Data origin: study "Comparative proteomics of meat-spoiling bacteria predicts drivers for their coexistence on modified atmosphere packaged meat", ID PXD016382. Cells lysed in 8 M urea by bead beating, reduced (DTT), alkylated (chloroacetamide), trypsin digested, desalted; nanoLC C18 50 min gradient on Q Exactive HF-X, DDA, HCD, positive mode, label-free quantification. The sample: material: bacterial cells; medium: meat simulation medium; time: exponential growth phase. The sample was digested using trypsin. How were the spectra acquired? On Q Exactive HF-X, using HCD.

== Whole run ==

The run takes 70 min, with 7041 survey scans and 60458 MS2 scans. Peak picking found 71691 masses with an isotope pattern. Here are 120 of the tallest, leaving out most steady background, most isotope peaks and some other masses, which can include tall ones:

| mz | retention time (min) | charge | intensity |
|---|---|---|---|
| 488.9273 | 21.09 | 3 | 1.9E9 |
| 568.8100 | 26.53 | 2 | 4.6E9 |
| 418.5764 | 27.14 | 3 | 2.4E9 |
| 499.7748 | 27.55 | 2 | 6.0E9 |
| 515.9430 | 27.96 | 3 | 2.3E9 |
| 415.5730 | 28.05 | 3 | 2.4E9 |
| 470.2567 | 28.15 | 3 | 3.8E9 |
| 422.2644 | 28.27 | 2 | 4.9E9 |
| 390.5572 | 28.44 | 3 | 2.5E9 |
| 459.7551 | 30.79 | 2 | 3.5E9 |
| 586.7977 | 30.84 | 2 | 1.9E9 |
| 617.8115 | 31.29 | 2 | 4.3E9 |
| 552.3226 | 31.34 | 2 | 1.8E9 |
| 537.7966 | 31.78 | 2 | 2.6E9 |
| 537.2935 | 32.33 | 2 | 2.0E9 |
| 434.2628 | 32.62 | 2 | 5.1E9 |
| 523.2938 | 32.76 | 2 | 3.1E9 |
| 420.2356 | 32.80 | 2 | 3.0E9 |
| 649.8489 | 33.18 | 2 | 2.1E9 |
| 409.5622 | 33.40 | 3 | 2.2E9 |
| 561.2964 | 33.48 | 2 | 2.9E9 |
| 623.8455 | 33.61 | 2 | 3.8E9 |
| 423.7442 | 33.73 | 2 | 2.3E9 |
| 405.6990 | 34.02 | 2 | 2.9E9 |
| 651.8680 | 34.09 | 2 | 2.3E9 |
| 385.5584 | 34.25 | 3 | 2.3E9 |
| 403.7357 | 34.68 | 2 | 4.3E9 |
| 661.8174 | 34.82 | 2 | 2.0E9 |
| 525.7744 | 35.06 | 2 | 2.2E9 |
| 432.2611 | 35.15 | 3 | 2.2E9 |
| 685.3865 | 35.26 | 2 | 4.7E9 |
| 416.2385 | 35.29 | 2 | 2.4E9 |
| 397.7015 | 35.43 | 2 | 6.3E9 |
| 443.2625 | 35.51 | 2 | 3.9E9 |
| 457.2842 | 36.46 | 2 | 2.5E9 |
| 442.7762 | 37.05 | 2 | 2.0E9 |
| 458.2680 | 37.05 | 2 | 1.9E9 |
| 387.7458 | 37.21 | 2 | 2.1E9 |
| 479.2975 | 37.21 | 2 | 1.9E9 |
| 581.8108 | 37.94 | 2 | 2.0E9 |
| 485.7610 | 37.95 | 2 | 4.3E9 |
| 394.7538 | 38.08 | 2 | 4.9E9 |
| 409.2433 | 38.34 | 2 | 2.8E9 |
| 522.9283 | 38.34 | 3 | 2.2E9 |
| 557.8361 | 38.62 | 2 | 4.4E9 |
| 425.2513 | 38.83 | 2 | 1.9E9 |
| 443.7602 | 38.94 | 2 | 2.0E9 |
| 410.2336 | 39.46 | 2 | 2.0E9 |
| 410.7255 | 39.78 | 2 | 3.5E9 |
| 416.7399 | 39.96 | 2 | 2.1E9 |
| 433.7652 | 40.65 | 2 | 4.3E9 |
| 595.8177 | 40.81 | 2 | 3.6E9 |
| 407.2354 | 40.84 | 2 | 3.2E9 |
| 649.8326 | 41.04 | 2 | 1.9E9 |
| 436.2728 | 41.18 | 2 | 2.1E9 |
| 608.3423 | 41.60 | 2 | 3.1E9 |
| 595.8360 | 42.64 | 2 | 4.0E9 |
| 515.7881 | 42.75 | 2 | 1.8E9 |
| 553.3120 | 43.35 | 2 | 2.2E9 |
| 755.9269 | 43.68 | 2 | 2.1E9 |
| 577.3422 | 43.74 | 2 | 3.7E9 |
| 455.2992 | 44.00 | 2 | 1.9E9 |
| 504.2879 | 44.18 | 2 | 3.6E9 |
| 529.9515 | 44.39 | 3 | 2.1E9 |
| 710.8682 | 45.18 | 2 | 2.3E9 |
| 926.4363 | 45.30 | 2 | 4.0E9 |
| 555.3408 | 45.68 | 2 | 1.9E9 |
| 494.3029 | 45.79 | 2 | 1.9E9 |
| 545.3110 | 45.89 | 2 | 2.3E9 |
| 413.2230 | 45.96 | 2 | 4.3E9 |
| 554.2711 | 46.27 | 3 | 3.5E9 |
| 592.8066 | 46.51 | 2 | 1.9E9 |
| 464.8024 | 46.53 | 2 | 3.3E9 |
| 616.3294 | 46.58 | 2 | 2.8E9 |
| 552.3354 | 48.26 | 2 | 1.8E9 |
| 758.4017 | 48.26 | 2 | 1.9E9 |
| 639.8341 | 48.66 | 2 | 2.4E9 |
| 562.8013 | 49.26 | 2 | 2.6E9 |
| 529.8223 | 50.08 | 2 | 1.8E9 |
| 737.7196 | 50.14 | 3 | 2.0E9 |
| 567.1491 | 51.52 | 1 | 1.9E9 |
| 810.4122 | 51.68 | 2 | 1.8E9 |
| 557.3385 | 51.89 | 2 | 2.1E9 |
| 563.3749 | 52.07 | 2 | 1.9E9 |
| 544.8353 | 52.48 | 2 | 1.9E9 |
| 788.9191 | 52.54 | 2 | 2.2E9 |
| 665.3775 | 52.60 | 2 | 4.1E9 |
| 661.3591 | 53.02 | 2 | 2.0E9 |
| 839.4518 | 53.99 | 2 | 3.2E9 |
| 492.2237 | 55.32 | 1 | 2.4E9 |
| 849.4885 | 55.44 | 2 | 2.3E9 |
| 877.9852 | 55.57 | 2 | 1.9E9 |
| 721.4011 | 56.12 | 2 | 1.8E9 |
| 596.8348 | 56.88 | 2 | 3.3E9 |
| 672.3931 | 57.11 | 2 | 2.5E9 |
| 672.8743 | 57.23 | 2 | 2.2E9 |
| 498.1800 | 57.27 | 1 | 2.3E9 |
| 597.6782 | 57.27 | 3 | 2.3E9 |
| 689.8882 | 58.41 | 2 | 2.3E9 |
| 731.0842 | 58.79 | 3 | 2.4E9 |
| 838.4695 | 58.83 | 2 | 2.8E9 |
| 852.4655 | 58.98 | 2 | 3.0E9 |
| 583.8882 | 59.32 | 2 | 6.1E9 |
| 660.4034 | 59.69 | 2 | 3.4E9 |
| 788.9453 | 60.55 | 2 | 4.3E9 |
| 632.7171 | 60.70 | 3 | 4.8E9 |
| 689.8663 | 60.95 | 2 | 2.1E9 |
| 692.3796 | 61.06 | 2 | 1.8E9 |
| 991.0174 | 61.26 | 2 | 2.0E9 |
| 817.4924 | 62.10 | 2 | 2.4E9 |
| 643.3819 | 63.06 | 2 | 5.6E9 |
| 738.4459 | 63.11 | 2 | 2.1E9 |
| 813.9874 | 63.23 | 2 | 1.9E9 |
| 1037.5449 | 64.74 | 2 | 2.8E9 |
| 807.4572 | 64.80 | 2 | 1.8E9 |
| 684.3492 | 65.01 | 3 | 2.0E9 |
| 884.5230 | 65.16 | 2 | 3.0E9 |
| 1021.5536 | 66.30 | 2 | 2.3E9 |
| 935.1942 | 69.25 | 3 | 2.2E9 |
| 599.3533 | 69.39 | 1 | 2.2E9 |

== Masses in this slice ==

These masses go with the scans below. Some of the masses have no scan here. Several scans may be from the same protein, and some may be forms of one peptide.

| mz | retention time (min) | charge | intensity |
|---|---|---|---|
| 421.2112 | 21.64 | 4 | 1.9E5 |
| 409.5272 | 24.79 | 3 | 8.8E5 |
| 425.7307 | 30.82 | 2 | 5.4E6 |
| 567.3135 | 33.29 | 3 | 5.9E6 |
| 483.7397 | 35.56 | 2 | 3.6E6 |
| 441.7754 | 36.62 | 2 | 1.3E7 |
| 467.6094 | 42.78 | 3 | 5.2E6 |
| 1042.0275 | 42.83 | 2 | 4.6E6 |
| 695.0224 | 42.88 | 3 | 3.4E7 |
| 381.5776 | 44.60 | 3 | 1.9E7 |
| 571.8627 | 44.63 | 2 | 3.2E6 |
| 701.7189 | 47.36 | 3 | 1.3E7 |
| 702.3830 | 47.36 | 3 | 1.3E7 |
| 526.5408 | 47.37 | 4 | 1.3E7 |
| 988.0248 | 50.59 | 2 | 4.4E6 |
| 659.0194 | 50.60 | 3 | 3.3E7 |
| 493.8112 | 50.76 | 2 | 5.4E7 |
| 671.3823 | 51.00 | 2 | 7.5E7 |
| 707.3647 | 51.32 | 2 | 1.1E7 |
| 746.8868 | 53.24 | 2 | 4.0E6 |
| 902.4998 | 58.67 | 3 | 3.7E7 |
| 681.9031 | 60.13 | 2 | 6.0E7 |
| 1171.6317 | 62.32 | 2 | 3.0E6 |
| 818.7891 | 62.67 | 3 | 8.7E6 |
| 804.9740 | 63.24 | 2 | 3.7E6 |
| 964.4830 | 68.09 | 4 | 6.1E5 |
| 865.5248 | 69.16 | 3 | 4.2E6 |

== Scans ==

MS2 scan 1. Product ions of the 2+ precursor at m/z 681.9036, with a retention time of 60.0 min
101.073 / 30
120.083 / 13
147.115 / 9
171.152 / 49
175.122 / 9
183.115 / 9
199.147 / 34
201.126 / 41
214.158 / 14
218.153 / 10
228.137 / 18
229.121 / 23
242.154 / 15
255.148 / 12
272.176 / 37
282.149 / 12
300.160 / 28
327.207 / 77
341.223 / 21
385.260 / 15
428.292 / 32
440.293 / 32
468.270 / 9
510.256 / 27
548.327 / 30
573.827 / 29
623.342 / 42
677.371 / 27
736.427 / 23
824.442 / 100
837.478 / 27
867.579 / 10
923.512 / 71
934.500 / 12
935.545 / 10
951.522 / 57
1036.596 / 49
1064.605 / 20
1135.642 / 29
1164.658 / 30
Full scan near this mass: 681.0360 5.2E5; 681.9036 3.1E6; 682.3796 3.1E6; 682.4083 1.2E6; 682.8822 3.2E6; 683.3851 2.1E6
Likeliest peptide: VVQLVFEYLPR (prob. 99%)
Peak identities: imm Q (101.073), imm F (120.083), a2 (171.152), y1 (175.122), b2 (199.147), int QL-CO (214.158), int VQ (228.137), int QL (242.154), y2-NH3 (255.148), y2 (272.176), b3 (327.207), int VQL (341.223), y3 (385.260), b4 (440.293), y4 (548.327), y9-H2O++ (573.827), y5 (677.371), y6 (824.442), y7 (923.512), y8 (1036.596), y9 (1164.658)
Looks chimeric with: EVALNTIIFMGR [z=2] - b2 (229.121), b3 (300.160), y4 (510.256), y5 (623.342), y6 (736.427), y7 (837.478), y8 (951.522), y9 (1064.605), y10 (1135.642)

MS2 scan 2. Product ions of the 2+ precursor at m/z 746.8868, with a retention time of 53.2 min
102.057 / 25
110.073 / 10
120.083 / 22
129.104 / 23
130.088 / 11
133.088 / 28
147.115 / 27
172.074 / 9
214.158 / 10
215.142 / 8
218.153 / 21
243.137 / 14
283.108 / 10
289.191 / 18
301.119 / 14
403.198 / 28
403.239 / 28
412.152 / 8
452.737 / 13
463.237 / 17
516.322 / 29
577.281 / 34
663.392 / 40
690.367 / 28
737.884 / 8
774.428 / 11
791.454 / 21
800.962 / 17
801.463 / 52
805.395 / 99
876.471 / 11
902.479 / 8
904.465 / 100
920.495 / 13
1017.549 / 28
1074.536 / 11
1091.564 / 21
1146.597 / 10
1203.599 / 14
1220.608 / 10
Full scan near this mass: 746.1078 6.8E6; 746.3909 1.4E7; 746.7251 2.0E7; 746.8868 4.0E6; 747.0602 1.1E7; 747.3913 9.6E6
Likeliest peptide: QLFDSLEWQQAK (prob. 90%)
Peak identities: imm F (120.083), y1-NH3 (130.088), y1 (147.115), a2 (214.158), y2 (218.153), precursor-H2O++ (737.884), y7 (902.479)

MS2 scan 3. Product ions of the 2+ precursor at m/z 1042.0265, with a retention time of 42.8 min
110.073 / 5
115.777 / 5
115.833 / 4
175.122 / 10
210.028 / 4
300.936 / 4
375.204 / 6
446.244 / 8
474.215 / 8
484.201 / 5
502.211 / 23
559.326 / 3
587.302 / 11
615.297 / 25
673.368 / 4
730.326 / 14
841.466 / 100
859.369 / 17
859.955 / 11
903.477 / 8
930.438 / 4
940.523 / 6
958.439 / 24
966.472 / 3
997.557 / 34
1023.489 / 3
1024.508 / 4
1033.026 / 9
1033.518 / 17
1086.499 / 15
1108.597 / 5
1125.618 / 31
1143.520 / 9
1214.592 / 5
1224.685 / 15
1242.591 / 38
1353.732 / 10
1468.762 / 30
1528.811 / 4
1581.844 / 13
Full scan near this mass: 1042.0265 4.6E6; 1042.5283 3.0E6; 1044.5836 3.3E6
Likeliest peptide: YNSHIDEVQGVPANLAAER (prob. 99%)
Peak identities: imm H (110.073), y1 (175.122), y3 (375.204), y4 (446.244), a4 (474.215), b4-H2O (484.201), b4 (502.211), y5 (559.326), a5 (587.302), b5 (615.297), y6 (673.368), b6 (730.326), y8 (841.466), b7 (859.369), y16++ (859.955), y17++ (903.477), a8 (930.438), b8 (958.439), y10 (997.557), precursor-H2O++ (1033.026), precursor-NH3++ (1033.518), b9 (1086.499), y11-NH3 (1108.597), y11 (1125.618), b10 (1143.520), a11 (1214.592), y12 (1224.685), b11 (1242.591), y13 (1353.732), y14 (1468.762), y15 (1581.844)

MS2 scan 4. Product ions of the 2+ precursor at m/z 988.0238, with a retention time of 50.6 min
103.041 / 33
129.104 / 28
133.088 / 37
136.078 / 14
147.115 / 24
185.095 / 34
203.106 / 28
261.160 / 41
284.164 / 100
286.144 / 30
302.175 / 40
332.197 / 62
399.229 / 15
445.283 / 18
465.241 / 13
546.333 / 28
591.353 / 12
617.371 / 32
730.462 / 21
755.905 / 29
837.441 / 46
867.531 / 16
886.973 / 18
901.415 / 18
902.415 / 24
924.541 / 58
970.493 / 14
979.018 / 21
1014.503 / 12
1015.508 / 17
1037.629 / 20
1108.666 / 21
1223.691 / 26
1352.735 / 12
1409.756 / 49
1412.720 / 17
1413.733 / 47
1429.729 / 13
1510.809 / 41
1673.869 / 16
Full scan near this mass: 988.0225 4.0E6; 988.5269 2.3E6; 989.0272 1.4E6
Likeliest peptide: TTVYTGEDALGHLATIANK (prob. 99%)
Peak identities: y1-H2O (129.104), imm Y (136.078), y1 (147.115), b2-H2O (185.095), b2 (203.106), y2 (261.160), b3-H2O (284.164), b3 (302.175), y3 (332.197), y4 (445.283), b4 (465.241), y5 (546.333), y6 (617.371), y7 (730.462), y15++ (755.905), y16++ (837.441), y17++ (886.973), y9 (924.541), precursor-H2O++ (979.018), y10 (1037.629), y11 (1108.666), y12 (1223.691), y13 (1352.735), y14 (1409.756), b14 (1429.729), y15 (1510.809), y16 (1673.869)

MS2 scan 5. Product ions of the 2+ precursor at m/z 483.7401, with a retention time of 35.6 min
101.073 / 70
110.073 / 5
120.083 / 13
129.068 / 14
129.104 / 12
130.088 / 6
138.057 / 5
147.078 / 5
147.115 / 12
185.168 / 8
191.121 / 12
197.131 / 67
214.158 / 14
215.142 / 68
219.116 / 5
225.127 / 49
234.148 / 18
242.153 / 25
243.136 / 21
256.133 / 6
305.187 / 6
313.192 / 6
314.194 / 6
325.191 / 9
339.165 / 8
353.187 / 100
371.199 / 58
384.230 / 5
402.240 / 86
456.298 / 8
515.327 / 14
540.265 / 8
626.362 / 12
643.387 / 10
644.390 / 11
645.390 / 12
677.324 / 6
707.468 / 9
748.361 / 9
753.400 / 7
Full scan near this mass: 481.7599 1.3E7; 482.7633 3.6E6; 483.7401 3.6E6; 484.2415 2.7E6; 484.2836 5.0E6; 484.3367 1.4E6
Likeliest peptide: not identified

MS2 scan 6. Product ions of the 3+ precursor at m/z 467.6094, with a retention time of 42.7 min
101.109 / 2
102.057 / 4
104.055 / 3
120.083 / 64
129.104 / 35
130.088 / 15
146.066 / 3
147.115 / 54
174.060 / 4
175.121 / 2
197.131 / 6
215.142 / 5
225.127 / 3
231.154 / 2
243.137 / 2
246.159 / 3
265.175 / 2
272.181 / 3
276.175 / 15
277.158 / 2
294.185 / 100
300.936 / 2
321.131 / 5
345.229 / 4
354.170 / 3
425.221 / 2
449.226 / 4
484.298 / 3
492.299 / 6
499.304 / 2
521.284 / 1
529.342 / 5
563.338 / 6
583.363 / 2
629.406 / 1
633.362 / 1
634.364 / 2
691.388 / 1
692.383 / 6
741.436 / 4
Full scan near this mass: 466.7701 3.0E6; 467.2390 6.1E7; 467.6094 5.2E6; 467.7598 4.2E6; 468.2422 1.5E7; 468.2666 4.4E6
Likeliest peptide: LRQTLEMPATLK (prob. 90%)
Peak identities: imm K (101.109), imm E (102.057), imm M (104.055), y1-H2O (129.104), y1-NH3 (130.088), y1 (147.115), y5++ (265.175), b4 (499.304), y5 (529.342), b6 (741.436)

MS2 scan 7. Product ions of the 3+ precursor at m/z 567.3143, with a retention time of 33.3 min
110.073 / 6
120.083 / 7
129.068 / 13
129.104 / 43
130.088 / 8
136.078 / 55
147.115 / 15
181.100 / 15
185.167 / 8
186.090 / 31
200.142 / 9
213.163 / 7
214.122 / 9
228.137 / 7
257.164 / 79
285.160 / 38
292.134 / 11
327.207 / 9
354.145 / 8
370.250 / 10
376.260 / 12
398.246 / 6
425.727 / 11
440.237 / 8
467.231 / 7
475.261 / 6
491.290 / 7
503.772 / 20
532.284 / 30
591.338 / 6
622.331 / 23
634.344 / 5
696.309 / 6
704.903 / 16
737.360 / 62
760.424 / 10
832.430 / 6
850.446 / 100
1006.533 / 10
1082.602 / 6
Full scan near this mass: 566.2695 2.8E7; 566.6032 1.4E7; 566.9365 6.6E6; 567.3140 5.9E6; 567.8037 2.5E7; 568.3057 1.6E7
Likeliest peptide: YQNLVVEHKEELAK (prob. 90%)
Peak identities: imm H (110.073), y1-H2O (129.104), y1-NH3 (130.088), imm Y (136.078), y1 (147.115), y2-H2O (200.142), b2 (292.134), y10++ (591.338), y12++ (704.903), y13-NH3++ (760.424), y9 (1082.602)

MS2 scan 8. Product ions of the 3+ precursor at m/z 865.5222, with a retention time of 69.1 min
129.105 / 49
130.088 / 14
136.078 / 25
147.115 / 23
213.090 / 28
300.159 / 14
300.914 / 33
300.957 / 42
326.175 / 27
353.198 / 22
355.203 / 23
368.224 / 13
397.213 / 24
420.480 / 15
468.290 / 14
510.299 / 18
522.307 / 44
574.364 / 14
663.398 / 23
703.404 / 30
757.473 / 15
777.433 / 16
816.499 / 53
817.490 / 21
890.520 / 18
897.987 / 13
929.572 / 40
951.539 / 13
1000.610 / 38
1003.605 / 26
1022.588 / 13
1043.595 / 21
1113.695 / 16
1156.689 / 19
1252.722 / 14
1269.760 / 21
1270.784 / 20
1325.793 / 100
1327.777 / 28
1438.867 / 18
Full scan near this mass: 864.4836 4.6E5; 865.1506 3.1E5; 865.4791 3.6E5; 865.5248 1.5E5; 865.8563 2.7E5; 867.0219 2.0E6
Likeliest peptide: GVKYPLVTNAILPDIAILETNLVK (prob. 90%)
Peak identities: a2 (129.105), y1-NH3 (130.088), imm Y (136.078), y1 (147.115), int PD (213.090), int DIA (300.159), int LPD (326.175), int PDIA (397.213), int PDIAI (510.299), b10++ (522.307), y5 (574.364), y12++ (663.398), y6 (703.404), b7 (757.473), y7 (816.499), y8 (929.572), y9 (1000.610), b10 (1043.595), y10 (1113.695), b11 (1156.689), b12-NH3 (1252.722), b12 (1269.760), y12 (1325.793), y13 (1438.867)

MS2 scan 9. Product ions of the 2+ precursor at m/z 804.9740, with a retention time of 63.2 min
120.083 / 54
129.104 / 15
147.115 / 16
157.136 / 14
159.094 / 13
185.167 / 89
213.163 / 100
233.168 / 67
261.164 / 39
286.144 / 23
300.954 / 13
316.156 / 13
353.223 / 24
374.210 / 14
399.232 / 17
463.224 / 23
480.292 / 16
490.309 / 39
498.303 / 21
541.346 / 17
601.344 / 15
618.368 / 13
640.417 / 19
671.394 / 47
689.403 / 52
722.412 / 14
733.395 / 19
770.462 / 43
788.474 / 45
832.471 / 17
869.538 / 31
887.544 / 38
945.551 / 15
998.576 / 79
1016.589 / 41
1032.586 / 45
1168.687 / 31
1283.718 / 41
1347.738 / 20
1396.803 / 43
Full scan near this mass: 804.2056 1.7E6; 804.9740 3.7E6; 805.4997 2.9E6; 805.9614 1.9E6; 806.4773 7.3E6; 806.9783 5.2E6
Likeliest peptide: none found

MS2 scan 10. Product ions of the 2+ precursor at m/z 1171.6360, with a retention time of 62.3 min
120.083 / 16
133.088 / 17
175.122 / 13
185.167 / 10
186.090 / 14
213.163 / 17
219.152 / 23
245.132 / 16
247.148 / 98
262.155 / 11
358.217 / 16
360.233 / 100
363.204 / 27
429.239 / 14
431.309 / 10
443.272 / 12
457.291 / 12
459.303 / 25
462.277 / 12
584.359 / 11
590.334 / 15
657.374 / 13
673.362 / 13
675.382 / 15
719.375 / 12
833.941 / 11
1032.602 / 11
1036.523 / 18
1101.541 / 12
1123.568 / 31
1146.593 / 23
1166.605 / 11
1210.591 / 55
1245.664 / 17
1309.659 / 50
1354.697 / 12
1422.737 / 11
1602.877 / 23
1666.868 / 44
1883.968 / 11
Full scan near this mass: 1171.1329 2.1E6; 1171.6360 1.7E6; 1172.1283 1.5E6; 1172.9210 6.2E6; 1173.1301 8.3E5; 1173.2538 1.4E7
Likeliest peptide: VFIVTDPFIVSSGM(+15.99)IEQVTSR via the M+1 peak (prob. 99%)
Peak identities: imm F (120.083), y1 (175.122), int IV-CO (185.167), int IV (213.163), a2 (219.152), int PF (245.132), b2 (247.148), y2 (262.155), int PFI (358.217), b3 (360.233), y3 (363.204), int IVTD (429.239), a4 (431.309), int PFIV (457.291), b4 (459.303), y4 (462.277), y5 (590.334), b6-H2O (657.374), b6 (675.382), y6 (719.375), y15++ (833.941), y9 (1036.523), y11-CH4SO (1146.593), y11 (1210.591), y12-CH4SO (1245.664), y12 (1309.659), y13 (1422.737), y15-CH4SO (1602.877), y15 (1666.868)

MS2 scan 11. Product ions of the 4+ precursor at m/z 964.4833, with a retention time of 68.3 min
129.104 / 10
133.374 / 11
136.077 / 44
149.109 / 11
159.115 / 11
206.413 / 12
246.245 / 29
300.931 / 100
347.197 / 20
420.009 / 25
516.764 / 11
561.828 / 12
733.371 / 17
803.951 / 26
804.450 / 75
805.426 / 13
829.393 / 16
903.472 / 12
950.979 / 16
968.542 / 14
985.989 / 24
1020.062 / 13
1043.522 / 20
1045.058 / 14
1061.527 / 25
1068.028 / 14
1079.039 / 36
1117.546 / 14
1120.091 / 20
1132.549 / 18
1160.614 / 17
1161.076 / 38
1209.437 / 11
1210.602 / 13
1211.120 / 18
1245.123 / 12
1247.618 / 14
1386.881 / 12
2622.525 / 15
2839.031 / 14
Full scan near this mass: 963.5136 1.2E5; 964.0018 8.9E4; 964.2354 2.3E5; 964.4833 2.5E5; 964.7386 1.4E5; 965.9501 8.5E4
Likeliest peptide: SVPPHITADTGMDVLTHALEAYVSTNANDVSDALAEK via the M+2 peak (prob. 35%) or SVPPHITADTGMDVLTHALEAYVSTN(+0.98)ANDVSDALAEK via the M+1 peak (prob. 25%) or none of these (prob. 40%)
Either deamidation, or the instrument picked a heavier isotope.
Peak identities under the best match: y1-H2O (129.104), imm Y (136.077), a2 (159.115), y3 (347.197), y7 (733.371), b20++ (1043.522), y10 (1061.527), b21++ (1079.039), y11 (1132.549)

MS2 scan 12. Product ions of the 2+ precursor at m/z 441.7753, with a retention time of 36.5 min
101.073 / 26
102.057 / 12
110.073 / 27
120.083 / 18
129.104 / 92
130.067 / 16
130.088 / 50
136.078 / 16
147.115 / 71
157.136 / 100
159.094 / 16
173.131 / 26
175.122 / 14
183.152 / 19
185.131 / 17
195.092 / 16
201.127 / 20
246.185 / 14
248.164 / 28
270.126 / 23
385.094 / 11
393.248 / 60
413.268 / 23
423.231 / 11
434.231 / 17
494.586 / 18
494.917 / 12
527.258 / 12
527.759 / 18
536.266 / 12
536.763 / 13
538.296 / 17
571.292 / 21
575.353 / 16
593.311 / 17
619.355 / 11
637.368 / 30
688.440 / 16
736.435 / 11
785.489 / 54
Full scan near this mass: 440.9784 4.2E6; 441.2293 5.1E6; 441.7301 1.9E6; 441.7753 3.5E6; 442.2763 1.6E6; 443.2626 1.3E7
Likeliest peptide: PPIETVVK (prob. 98%)
Peak identities: imm E (102.057), y1-H2O (129.104), y1-NH3 (130.088), y1 (147.115), y2 (246.185), y7++ (393.248), b5 (538.296), y5 (575.353), b6-H2O (619.355), b6 (637.368), y6 (688.440), b7 (736.435), y7 (785.489)

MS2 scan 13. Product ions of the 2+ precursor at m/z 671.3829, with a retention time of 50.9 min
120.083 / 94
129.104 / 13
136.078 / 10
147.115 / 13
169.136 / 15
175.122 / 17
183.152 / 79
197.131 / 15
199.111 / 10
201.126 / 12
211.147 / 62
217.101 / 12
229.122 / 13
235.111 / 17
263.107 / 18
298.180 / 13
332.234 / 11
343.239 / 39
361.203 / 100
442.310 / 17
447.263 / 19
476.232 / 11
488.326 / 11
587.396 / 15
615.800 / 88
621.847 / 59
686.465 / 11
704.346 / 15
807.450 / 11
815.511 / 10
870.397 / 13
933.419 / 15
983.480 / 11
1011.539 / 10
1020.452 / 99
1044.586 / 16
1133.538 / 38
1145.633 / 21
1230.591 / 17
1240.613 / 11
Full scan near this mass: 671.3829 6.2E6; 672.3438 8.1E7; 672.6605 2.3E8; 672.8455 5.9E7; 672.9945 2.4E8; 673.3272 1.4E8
Likeliest peptide: VPTNDEVVSILR (prob. 99%)
Peak identities: a2 (169.136), y1 (175.122), b2 (197.131), b3 (298.180), y4 (488.326), y5 (587.396), y11++ (621.847), y6 (686.465), y7 (815.511), y9 (1044.586), y10 (1145.633)

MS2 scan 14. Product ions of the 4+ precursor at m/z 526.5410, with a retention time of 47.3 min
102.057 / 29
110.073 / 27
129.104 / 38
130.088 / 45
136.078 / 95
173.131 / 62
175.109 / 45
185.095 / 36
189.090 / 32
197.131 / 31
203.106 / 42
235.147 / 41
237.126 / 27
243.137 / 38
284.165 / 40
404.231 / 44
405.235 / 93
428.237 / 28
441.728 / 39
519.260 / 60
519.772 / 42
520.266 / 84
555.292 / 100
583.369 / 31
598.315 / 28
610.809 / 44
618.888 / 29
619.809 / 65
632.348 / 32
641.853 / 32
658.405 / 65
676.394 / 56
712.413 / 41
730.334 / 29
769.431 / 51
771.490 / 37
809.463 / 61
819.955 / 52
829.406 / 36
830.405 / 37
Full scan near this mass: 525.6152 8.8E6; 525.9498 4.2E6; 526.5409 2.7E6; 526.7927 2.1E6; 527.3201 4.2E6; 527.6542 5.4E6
Likeliest peptide: TTVYTGEDALGHLATIANKK (prob. 60%) or none of these (prob. 40%)
Peak identities: imm H (110.073), y1-NH3 (130.088), imm Y (136.078), a2 (175.109), b2-H2O (185.095), b2 (203.106), b3-H2O (284.165), y13++ (676.394), y15++ (769.431), y16++ (819.955)

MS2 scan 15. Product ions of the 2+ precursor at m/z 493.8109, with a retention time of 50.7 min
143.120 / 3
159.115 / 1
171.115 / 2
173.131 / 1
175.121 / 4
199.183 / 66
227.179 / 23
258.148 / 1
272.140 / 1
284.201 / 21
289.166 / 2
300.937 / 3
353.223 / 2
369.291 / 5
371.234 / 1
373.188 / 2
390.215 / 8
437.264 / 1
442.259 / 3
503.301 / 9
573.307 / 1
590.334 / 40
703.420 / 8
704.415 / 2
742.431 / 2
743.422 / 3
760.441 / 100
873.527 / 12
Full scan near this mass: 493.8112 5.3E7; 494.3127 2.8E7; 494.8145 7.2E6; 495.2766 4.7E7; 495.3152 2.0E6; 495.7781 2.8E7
Likeliest peptide: LLGLSITNR (prob. 99%)
Peak identities: int LG-CO (143.120), int LG (171.115), y1 (175.121), a2 (199.183), b2 (227.179), int GLS (258.148), y2-NH3 (272.140), b3 (284.201), y2 (289.166), int LGLS (371.234), y3-NH3 (373.188), y3 (390.215), y8++ (437.264), y4 (503.301), y5-NH3 (573.307), y5 (590.334), y6 (703.420), y7-H2O (742.431), y7-NH3 (743.422), y7 (760.441), y8 (873.527)

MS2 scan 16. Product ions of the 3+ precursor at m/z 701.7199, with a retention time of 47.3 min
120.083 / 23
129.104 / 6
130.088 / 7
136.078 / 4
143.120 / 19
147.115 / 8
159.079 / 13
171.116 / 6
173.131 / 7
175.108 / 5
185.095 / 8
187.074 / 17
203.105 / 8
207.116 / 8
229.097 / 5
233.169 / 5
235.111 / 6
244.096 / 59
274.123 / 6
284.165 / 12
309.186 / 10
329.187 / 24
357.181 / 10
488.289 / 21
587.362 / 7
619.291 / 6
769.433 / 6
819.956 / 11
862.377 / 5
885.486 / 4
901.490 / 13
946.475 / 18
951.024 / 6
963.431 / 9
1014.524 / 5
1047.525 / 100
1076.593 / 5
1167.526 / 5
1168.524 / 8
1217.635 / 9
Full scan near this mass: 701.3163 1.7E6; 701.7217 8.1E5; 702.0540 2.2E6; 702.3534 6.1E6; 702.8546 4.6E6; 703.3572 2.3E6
Against scan 4, the neutral mass is about 128.10 Da heavier. The peaks in common include scan 4's b2 and y1. Shifted by that mass, divided by the ion's charge: scan 4's y15++ to 819.956 (y16++ here), y16++ to 901.490 (y17++ here), y17++ to 951.024 (y18++ here).
Likeliest peptide: TTVYTGEDALGHLATIANKK (prob. 90%)
Peak identities: y1-H2O (129.104), y1-NH3 (130.088), imm Y (136.078), y1 (147.115), a2 (175.108), b2-H2O (185.095), b2 (203.105), b3-H2O (284.165), y15++ (769.433), y16++ (819.956), y17++ (901.490), y18++ (951.024)

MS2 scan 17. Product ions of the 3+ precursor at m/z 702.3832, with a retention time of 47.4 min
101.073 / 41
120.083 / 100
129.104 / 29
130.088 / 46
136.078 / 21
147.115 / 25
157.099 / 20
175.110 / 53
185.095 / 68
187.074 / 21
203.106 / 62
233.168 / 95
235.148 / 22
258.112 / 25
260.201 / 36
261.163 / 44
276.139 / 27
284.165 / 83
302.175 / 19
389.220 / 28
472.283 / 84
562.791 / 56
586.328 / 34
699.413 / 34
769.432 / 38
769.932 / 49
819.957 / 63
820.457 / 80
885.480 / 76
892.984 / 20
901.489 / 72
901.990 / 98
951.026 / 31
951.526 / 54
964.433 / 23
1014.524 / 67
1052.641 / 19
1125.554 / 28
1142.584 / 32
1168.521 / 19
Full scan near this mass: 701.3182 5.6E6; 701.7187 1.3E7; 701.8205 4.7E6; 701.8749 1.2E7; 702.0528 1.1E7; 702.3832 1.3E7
Likeliest peptide: TTVYTGEDALGHLATIANKK via the M+2 peak (prob. 90%)
Peak identities: y1-H2O (129.104), y1-NH3 (130.088), imm Y (136.078), y1 (147.115), a2 (175.110), b2-H2O (185.095), b2 (203.106), b3-H2O (284.165), b3 (302.175), y15++ (769.432), y15++ M+1 (769.932), y16++ (819.957), y16++ M+1 (820.457), y17-NH3++ (892.984), y17++ (901.489), y17++ M+1 (901.990), y18++ (951.026), y18++ M+1 (951.526), y10 (1052.641)

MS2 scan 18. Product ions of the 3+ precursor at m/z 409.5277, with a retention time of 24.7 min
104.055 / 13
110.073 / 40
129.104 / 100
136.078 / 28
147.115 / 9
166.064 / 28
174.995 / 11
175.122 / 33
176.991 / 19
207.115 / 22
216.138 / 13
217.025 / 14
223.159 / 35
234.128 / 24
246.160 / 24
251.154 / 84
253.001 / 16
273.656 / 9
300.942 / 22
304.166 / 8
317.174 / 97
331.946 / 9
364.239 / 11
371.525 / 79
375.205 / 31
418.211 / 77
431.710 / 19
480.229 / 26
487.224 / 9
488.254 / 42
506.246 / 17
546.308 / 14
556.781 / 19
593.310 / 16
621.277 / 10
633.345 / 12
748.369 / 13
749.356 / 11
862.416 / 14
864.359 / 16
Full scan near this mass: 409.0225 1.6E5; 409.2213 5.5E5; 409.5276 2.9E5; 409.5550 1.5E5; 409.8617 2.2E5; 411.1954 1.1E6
Likeliest peptide: AYKN(+0.98)GADMEAR (prob. 95%)
Peak identities: imm M (104.055), imm Y (136.078), y1 (175.122), a2 (207.115), y2 (246.160), y3 (375.205), y4 (506.246), y5 (621.277), y8 (864.359)

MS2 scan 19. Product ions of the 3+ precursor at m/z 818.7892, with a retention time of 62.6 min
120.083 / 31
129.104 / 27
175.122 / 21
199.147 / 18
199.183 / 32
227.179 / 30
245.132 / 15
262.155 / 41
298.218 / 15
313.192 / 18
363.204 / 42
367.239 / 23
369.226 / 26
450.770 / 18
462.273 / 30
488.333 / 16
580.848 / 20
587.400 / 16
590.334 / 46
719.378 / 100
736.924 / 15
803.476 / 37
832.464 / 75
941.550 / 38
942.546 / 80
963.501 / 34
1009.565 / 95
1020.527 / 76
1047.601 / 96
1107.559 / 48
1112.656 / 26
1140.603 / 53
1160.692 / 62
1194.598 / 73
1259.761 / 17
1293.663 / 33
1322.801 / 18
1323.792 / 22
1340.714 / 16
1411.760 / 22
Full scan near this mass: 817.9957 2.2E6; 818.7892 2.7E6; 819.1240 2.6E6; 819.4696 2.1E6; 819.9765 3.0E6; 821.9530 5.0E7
Likeliest peptide: KVFIVTDPFIVSSGMIEQVTSR via the M+1 peak (prob. 99%)
Peak identities: imm F (120.083), y1 (175.122), int PF (245.132), y2 (262.155), y3 (363.204), b8++ (450.770), y4 (462.273), b4 (488.333), b10++ (580.848), b5 (587.400), y5 (590.334), y6 (719.378), b14-H2O++ (736.924), b7 (803.476), y7 (832.464), y8 (963.501), y9 (1020.527), b9 (1047.601), y10 (1107.559), b10 (1160.692), y11 (1194.598), b11 (1259.761), y12 (1293.663)

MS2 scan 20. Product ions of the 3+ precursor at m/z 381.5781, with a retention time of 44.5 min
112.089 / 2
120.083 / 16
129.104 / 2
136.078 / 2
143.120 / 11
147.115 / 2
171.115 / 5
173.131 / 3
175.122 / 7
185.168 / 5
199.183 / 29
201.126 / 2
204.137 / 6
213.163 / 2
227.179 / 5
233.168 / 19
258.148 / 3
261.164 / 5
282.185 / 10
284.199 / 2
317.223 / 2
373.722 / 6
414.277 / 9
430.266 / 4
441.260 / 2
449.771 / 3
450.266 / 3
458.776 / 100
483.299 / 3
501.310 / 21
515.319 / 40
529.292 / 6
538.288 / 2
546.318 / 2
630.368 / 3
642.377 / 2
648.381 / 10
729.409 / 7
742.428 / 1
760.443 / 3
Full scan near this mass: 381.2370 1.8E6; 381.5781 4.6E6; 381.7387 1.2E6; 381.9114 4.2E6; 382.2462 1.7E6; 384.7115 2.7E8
Relative to scan 15, this peptide measures about 156.11 Da heavier. Recurring here: that scan's b2, b3 and y1. Shifted by that mass, divided by the ion's charge: scan 15's y3 to 546.318 (y4 here), y8++ to 515.319 (y9++ here).
Likeliest peptide: LLGLSITNRR (prob. 99%)
Peak identities: imm R-NH3 (112.089), int LG-CO (143.120), int LG (171.115), int LS-CO (173.131), y1 (175.122), a2 (199.183), int LS (201.126), b2 (227.179), int GLS (258.148), b3 (284.199), y6++ (373.722), y7++ (430.266), y8-H2O++ (449.771), y8-NH3++ (450.266), y8++ (458.776), y9++ (515.319), y4-NH3 (529.292), y4 (546.318), y5-NH3 (642.377), y6-NH3 (729.409)

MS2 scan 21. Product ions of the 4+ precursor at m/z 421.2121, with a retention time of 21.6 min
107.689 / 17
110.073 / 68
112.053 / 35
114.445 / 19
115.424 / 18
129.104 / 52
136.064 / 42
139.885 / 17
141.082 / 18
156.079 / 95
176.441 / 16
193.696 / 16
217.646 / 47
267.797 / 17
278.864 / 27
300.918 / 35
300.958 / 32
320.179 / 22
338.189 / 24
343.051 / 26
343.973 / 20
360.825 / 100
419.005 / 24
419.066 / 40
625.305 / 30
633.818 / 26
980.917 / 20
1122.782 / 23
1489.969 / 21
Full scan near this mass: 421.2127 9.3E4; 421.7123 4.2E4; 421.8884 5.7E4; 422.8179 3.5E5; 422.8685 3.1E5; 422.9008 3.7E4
Likeliest peptide: no peptide assigned

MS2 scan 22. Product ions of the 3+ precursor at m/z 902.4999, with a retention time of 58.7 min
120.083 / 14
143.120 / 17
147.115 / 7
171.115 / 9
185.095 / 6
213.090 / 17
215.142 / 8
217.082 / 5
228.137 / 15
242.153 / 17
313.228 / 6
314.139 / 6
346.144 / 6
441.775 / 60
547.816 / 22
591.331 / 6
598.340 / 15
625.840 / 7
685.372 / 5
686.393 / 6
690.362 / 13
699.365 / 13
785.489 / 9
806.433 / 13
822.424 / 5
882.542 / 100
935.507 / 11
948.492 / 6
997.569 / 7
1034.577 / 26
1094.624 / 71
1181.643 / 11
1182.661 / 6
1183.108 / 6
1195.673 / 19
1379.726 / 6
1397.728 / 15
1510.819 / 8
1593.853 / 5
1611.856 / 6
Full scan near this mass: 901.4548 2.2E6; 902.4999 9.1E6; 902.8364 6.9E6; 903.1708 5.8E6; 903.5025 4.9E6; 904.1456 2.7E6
Likeliest peptide: LQQSVEHLVFSEITPDPPIETVVK (prob. 99%)
Peak identities: imm F (120.083), y1 (147.115), int PD-CO (185.095), int PD (213.090), y4-NH3++ (215.142), b2 (242.153), int TPD (314.139), y8++ (441.775), y10++ (547.816), b10++ (591.331), y11++ (598.340), b11-H2O++ (625.840), b12-H2O++ (690.362), b12++ (699.365), y7 (785.489), b14++ (806.433), b7 (822.424), y8 (882.542), b8 (935.507), y9 (997.569), b9 (1034.577), y10 (1094.624), b10 (1181.643), y11 (1195.673), b12-H2O (1379.726), b12 (1397.728), b13 (1510.819), b14-H2O (1593.853), b14 (1611.856)

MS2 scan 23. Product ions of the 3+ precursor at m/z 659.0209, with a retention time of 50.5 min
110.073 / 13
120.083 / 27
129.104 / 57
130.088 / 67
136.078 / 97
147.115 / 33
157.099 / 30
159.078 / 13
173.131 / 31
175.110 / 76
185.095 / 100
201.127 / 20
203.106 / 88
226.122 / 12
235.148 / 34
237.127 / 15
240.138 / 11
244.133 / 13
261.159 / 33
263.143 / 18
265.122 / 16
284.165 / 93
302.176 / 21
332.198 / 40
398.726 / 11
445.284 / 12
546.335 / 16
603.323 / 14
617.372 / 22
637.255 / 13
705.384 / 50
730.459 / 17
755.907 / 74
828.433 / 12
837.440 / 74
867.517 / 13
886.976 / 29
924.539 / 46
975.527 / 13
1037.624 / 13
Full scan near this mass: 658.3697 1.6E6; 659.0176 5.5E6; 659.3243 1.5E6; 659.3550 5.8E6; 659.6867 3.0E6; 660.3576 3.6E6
Same neutral mass as scan 4, in a different charge state and at about the same time. The peaks in common include that scan's y5, y6, y7, y9, y10, y15++, y16++ and y17++.
Likeliest peptide: TTVYTGEDALGHLATIANK (prob. 99%)
Peak identities: imm H (110.073), y1-H2O (129.104), y1-NH3 (130.088), imm Y (136.078), y1 (147.115), int TG (159.078), int TV-CO (173.131), a2 (175.110), b2-H2O (185.095), int TV (201.127), b2 (203.106), int VY-CO (235.148), int YT-CO (237.127), y2-NH3 (244.133), y2 (261.159), int VY (263.143), int YT (265.122), b3-H2O (284.165), b3 (302.176), y3 (332.198), y4 (445.284), y5 (546.335), y6 (617.372), y14++ (705.384), y7 (730.459), y15++ (755.907), y16-H2O++ (828.433), y16++ (837.440), y8 (867.517), y17++ (886.976), y9 (924.539), y10 (1037.624)

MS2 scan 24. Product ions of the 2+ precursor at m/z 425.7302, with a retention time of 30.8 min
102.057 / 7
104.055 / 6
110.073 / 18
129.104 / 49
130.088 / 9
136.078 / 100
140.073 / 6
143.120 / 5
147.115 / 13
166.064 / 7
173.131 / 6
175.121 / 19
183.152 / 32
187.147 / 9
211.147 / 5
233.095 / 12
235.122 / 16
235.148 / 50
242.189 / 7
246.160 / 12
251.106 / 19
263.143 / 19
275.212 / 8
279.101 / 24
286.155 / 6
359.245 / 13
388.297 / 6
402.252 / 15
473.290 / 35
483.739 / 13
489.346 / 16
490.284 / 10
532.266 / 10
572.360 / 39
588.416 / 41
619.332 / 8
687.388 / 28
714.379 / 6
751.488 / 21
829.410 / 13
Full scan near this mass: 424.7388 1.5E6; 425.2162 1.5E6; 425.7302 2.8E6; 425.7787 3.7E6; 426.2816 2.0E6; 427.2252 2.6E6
Likeliest peptide: YDVAVQR (prob. 99%)
Peak identities: imm Y (136.078), y1 (175.121), a2 (251.106), b2 (279.101), y2-NH3 (286.155), y3 (402.252), y4 (473.290), y5 (572.360), y6 (687.388)

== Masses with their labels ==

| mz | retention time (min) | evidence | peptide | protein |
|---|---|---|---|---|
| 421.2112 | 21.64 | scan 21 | not assigned | - |
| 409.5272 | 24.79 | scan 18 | AYKN(+0.98)GADMEAR | eutG |
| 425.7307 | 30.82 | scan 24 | YDVAVQR | 5-formyltetrahydrofolate cyclo-ligase (A0A1D2LGT9) |
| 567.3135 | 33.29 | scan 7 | YQNLVVEHKEELAK | mmsA |
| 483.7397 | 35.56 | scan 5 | not assigned | - |
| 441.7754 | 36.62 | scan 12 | PPIETVVK | eutG |
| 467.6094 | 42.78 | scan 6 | LRQTLEMPATLK | eutG |
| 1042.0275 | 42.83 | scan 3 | YNSHIDEVQGVPANLAAER | eutG |
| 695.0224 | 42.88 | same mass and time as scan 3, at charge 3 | YNSHIDEVQGVPANLAAER | eutG |
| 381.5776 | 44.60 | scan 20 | LLGLSITNRR | eutG |
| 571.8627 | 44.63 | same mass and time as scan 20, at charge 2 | LLGLSITNRR | eutG |
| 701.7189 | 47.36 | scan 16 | TTVYTGEDALGHLATIANKK | eutG |
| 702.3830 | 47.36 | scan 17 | TTVYTGEDALGHLATIANKK via the M+2 peak | eutG |
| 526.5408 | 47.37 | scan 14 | TTVYTGEDALGHLATIANKK (uncertain) | eutG, if the peptide is right |
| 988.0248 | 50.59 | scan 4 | TTVYTGEDALGHLATIANK | eutG |
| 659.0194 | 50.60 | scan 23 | TTVYTGEDALGHLATIANK | eutG |
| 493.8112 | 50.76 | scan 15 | LLGLSITNR | eutG |
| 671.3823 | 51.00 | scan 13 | VPTNDEVVSILR | eutG |
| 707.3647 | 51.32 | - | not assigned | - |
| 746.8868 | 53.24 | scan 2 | QLFDSLEWQQAK | 5-formyltetrahydrofolate cyclo-ligase (A0A1D2LGT9) |
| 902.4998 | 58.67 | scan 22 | LQQSVEHLVFSEITPDPPIETVVK | eutG |
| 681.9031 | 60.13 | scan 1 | VVQLVFEYLPR | eutG |
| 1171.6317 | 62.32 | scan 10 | VFIVTDPFIVSSGM(+15.99)IEQVTSR via the M+1 peak | eutG |
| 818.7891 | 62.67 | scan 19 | KVFIVTDPFIVSSGMIEQVTSR via the M+1 peak | eutG |
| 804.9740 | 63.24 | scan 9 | not assigned | - |
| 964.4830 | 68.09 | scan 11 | SVPPHITADTGMDVLTHALEAYVSTNANDVSDALAEK via the M+2 peak (only a guess) | eutG, if the peptide is right |
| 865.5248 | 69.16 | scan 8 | GVKYPLVTNAILPDIAILETNLVK | eutG |

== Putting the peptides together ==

- Scans 1, 3, 4, 6, 8, 10, 12, 13, 15, 16, 17, 18, 19, 20, 22 and 23: 14 peptides of Alcohol dehydrogenase (eutG, A0A1D2KHZ6). These scans cover residues 8-72, 140-163, 201-222, 273-291, 298-307, 320-331 and 363-374 of its 377 residues. Scans 11 and 14 may belong here too.
- Scans 2 and 24: 2 peptides of 5-formyltetrahydrofolate cyclo-ligase (CNY62_01895, A0A1D2LGT9). These scans cover residues 33-44 and 169-175 of its 180 residues.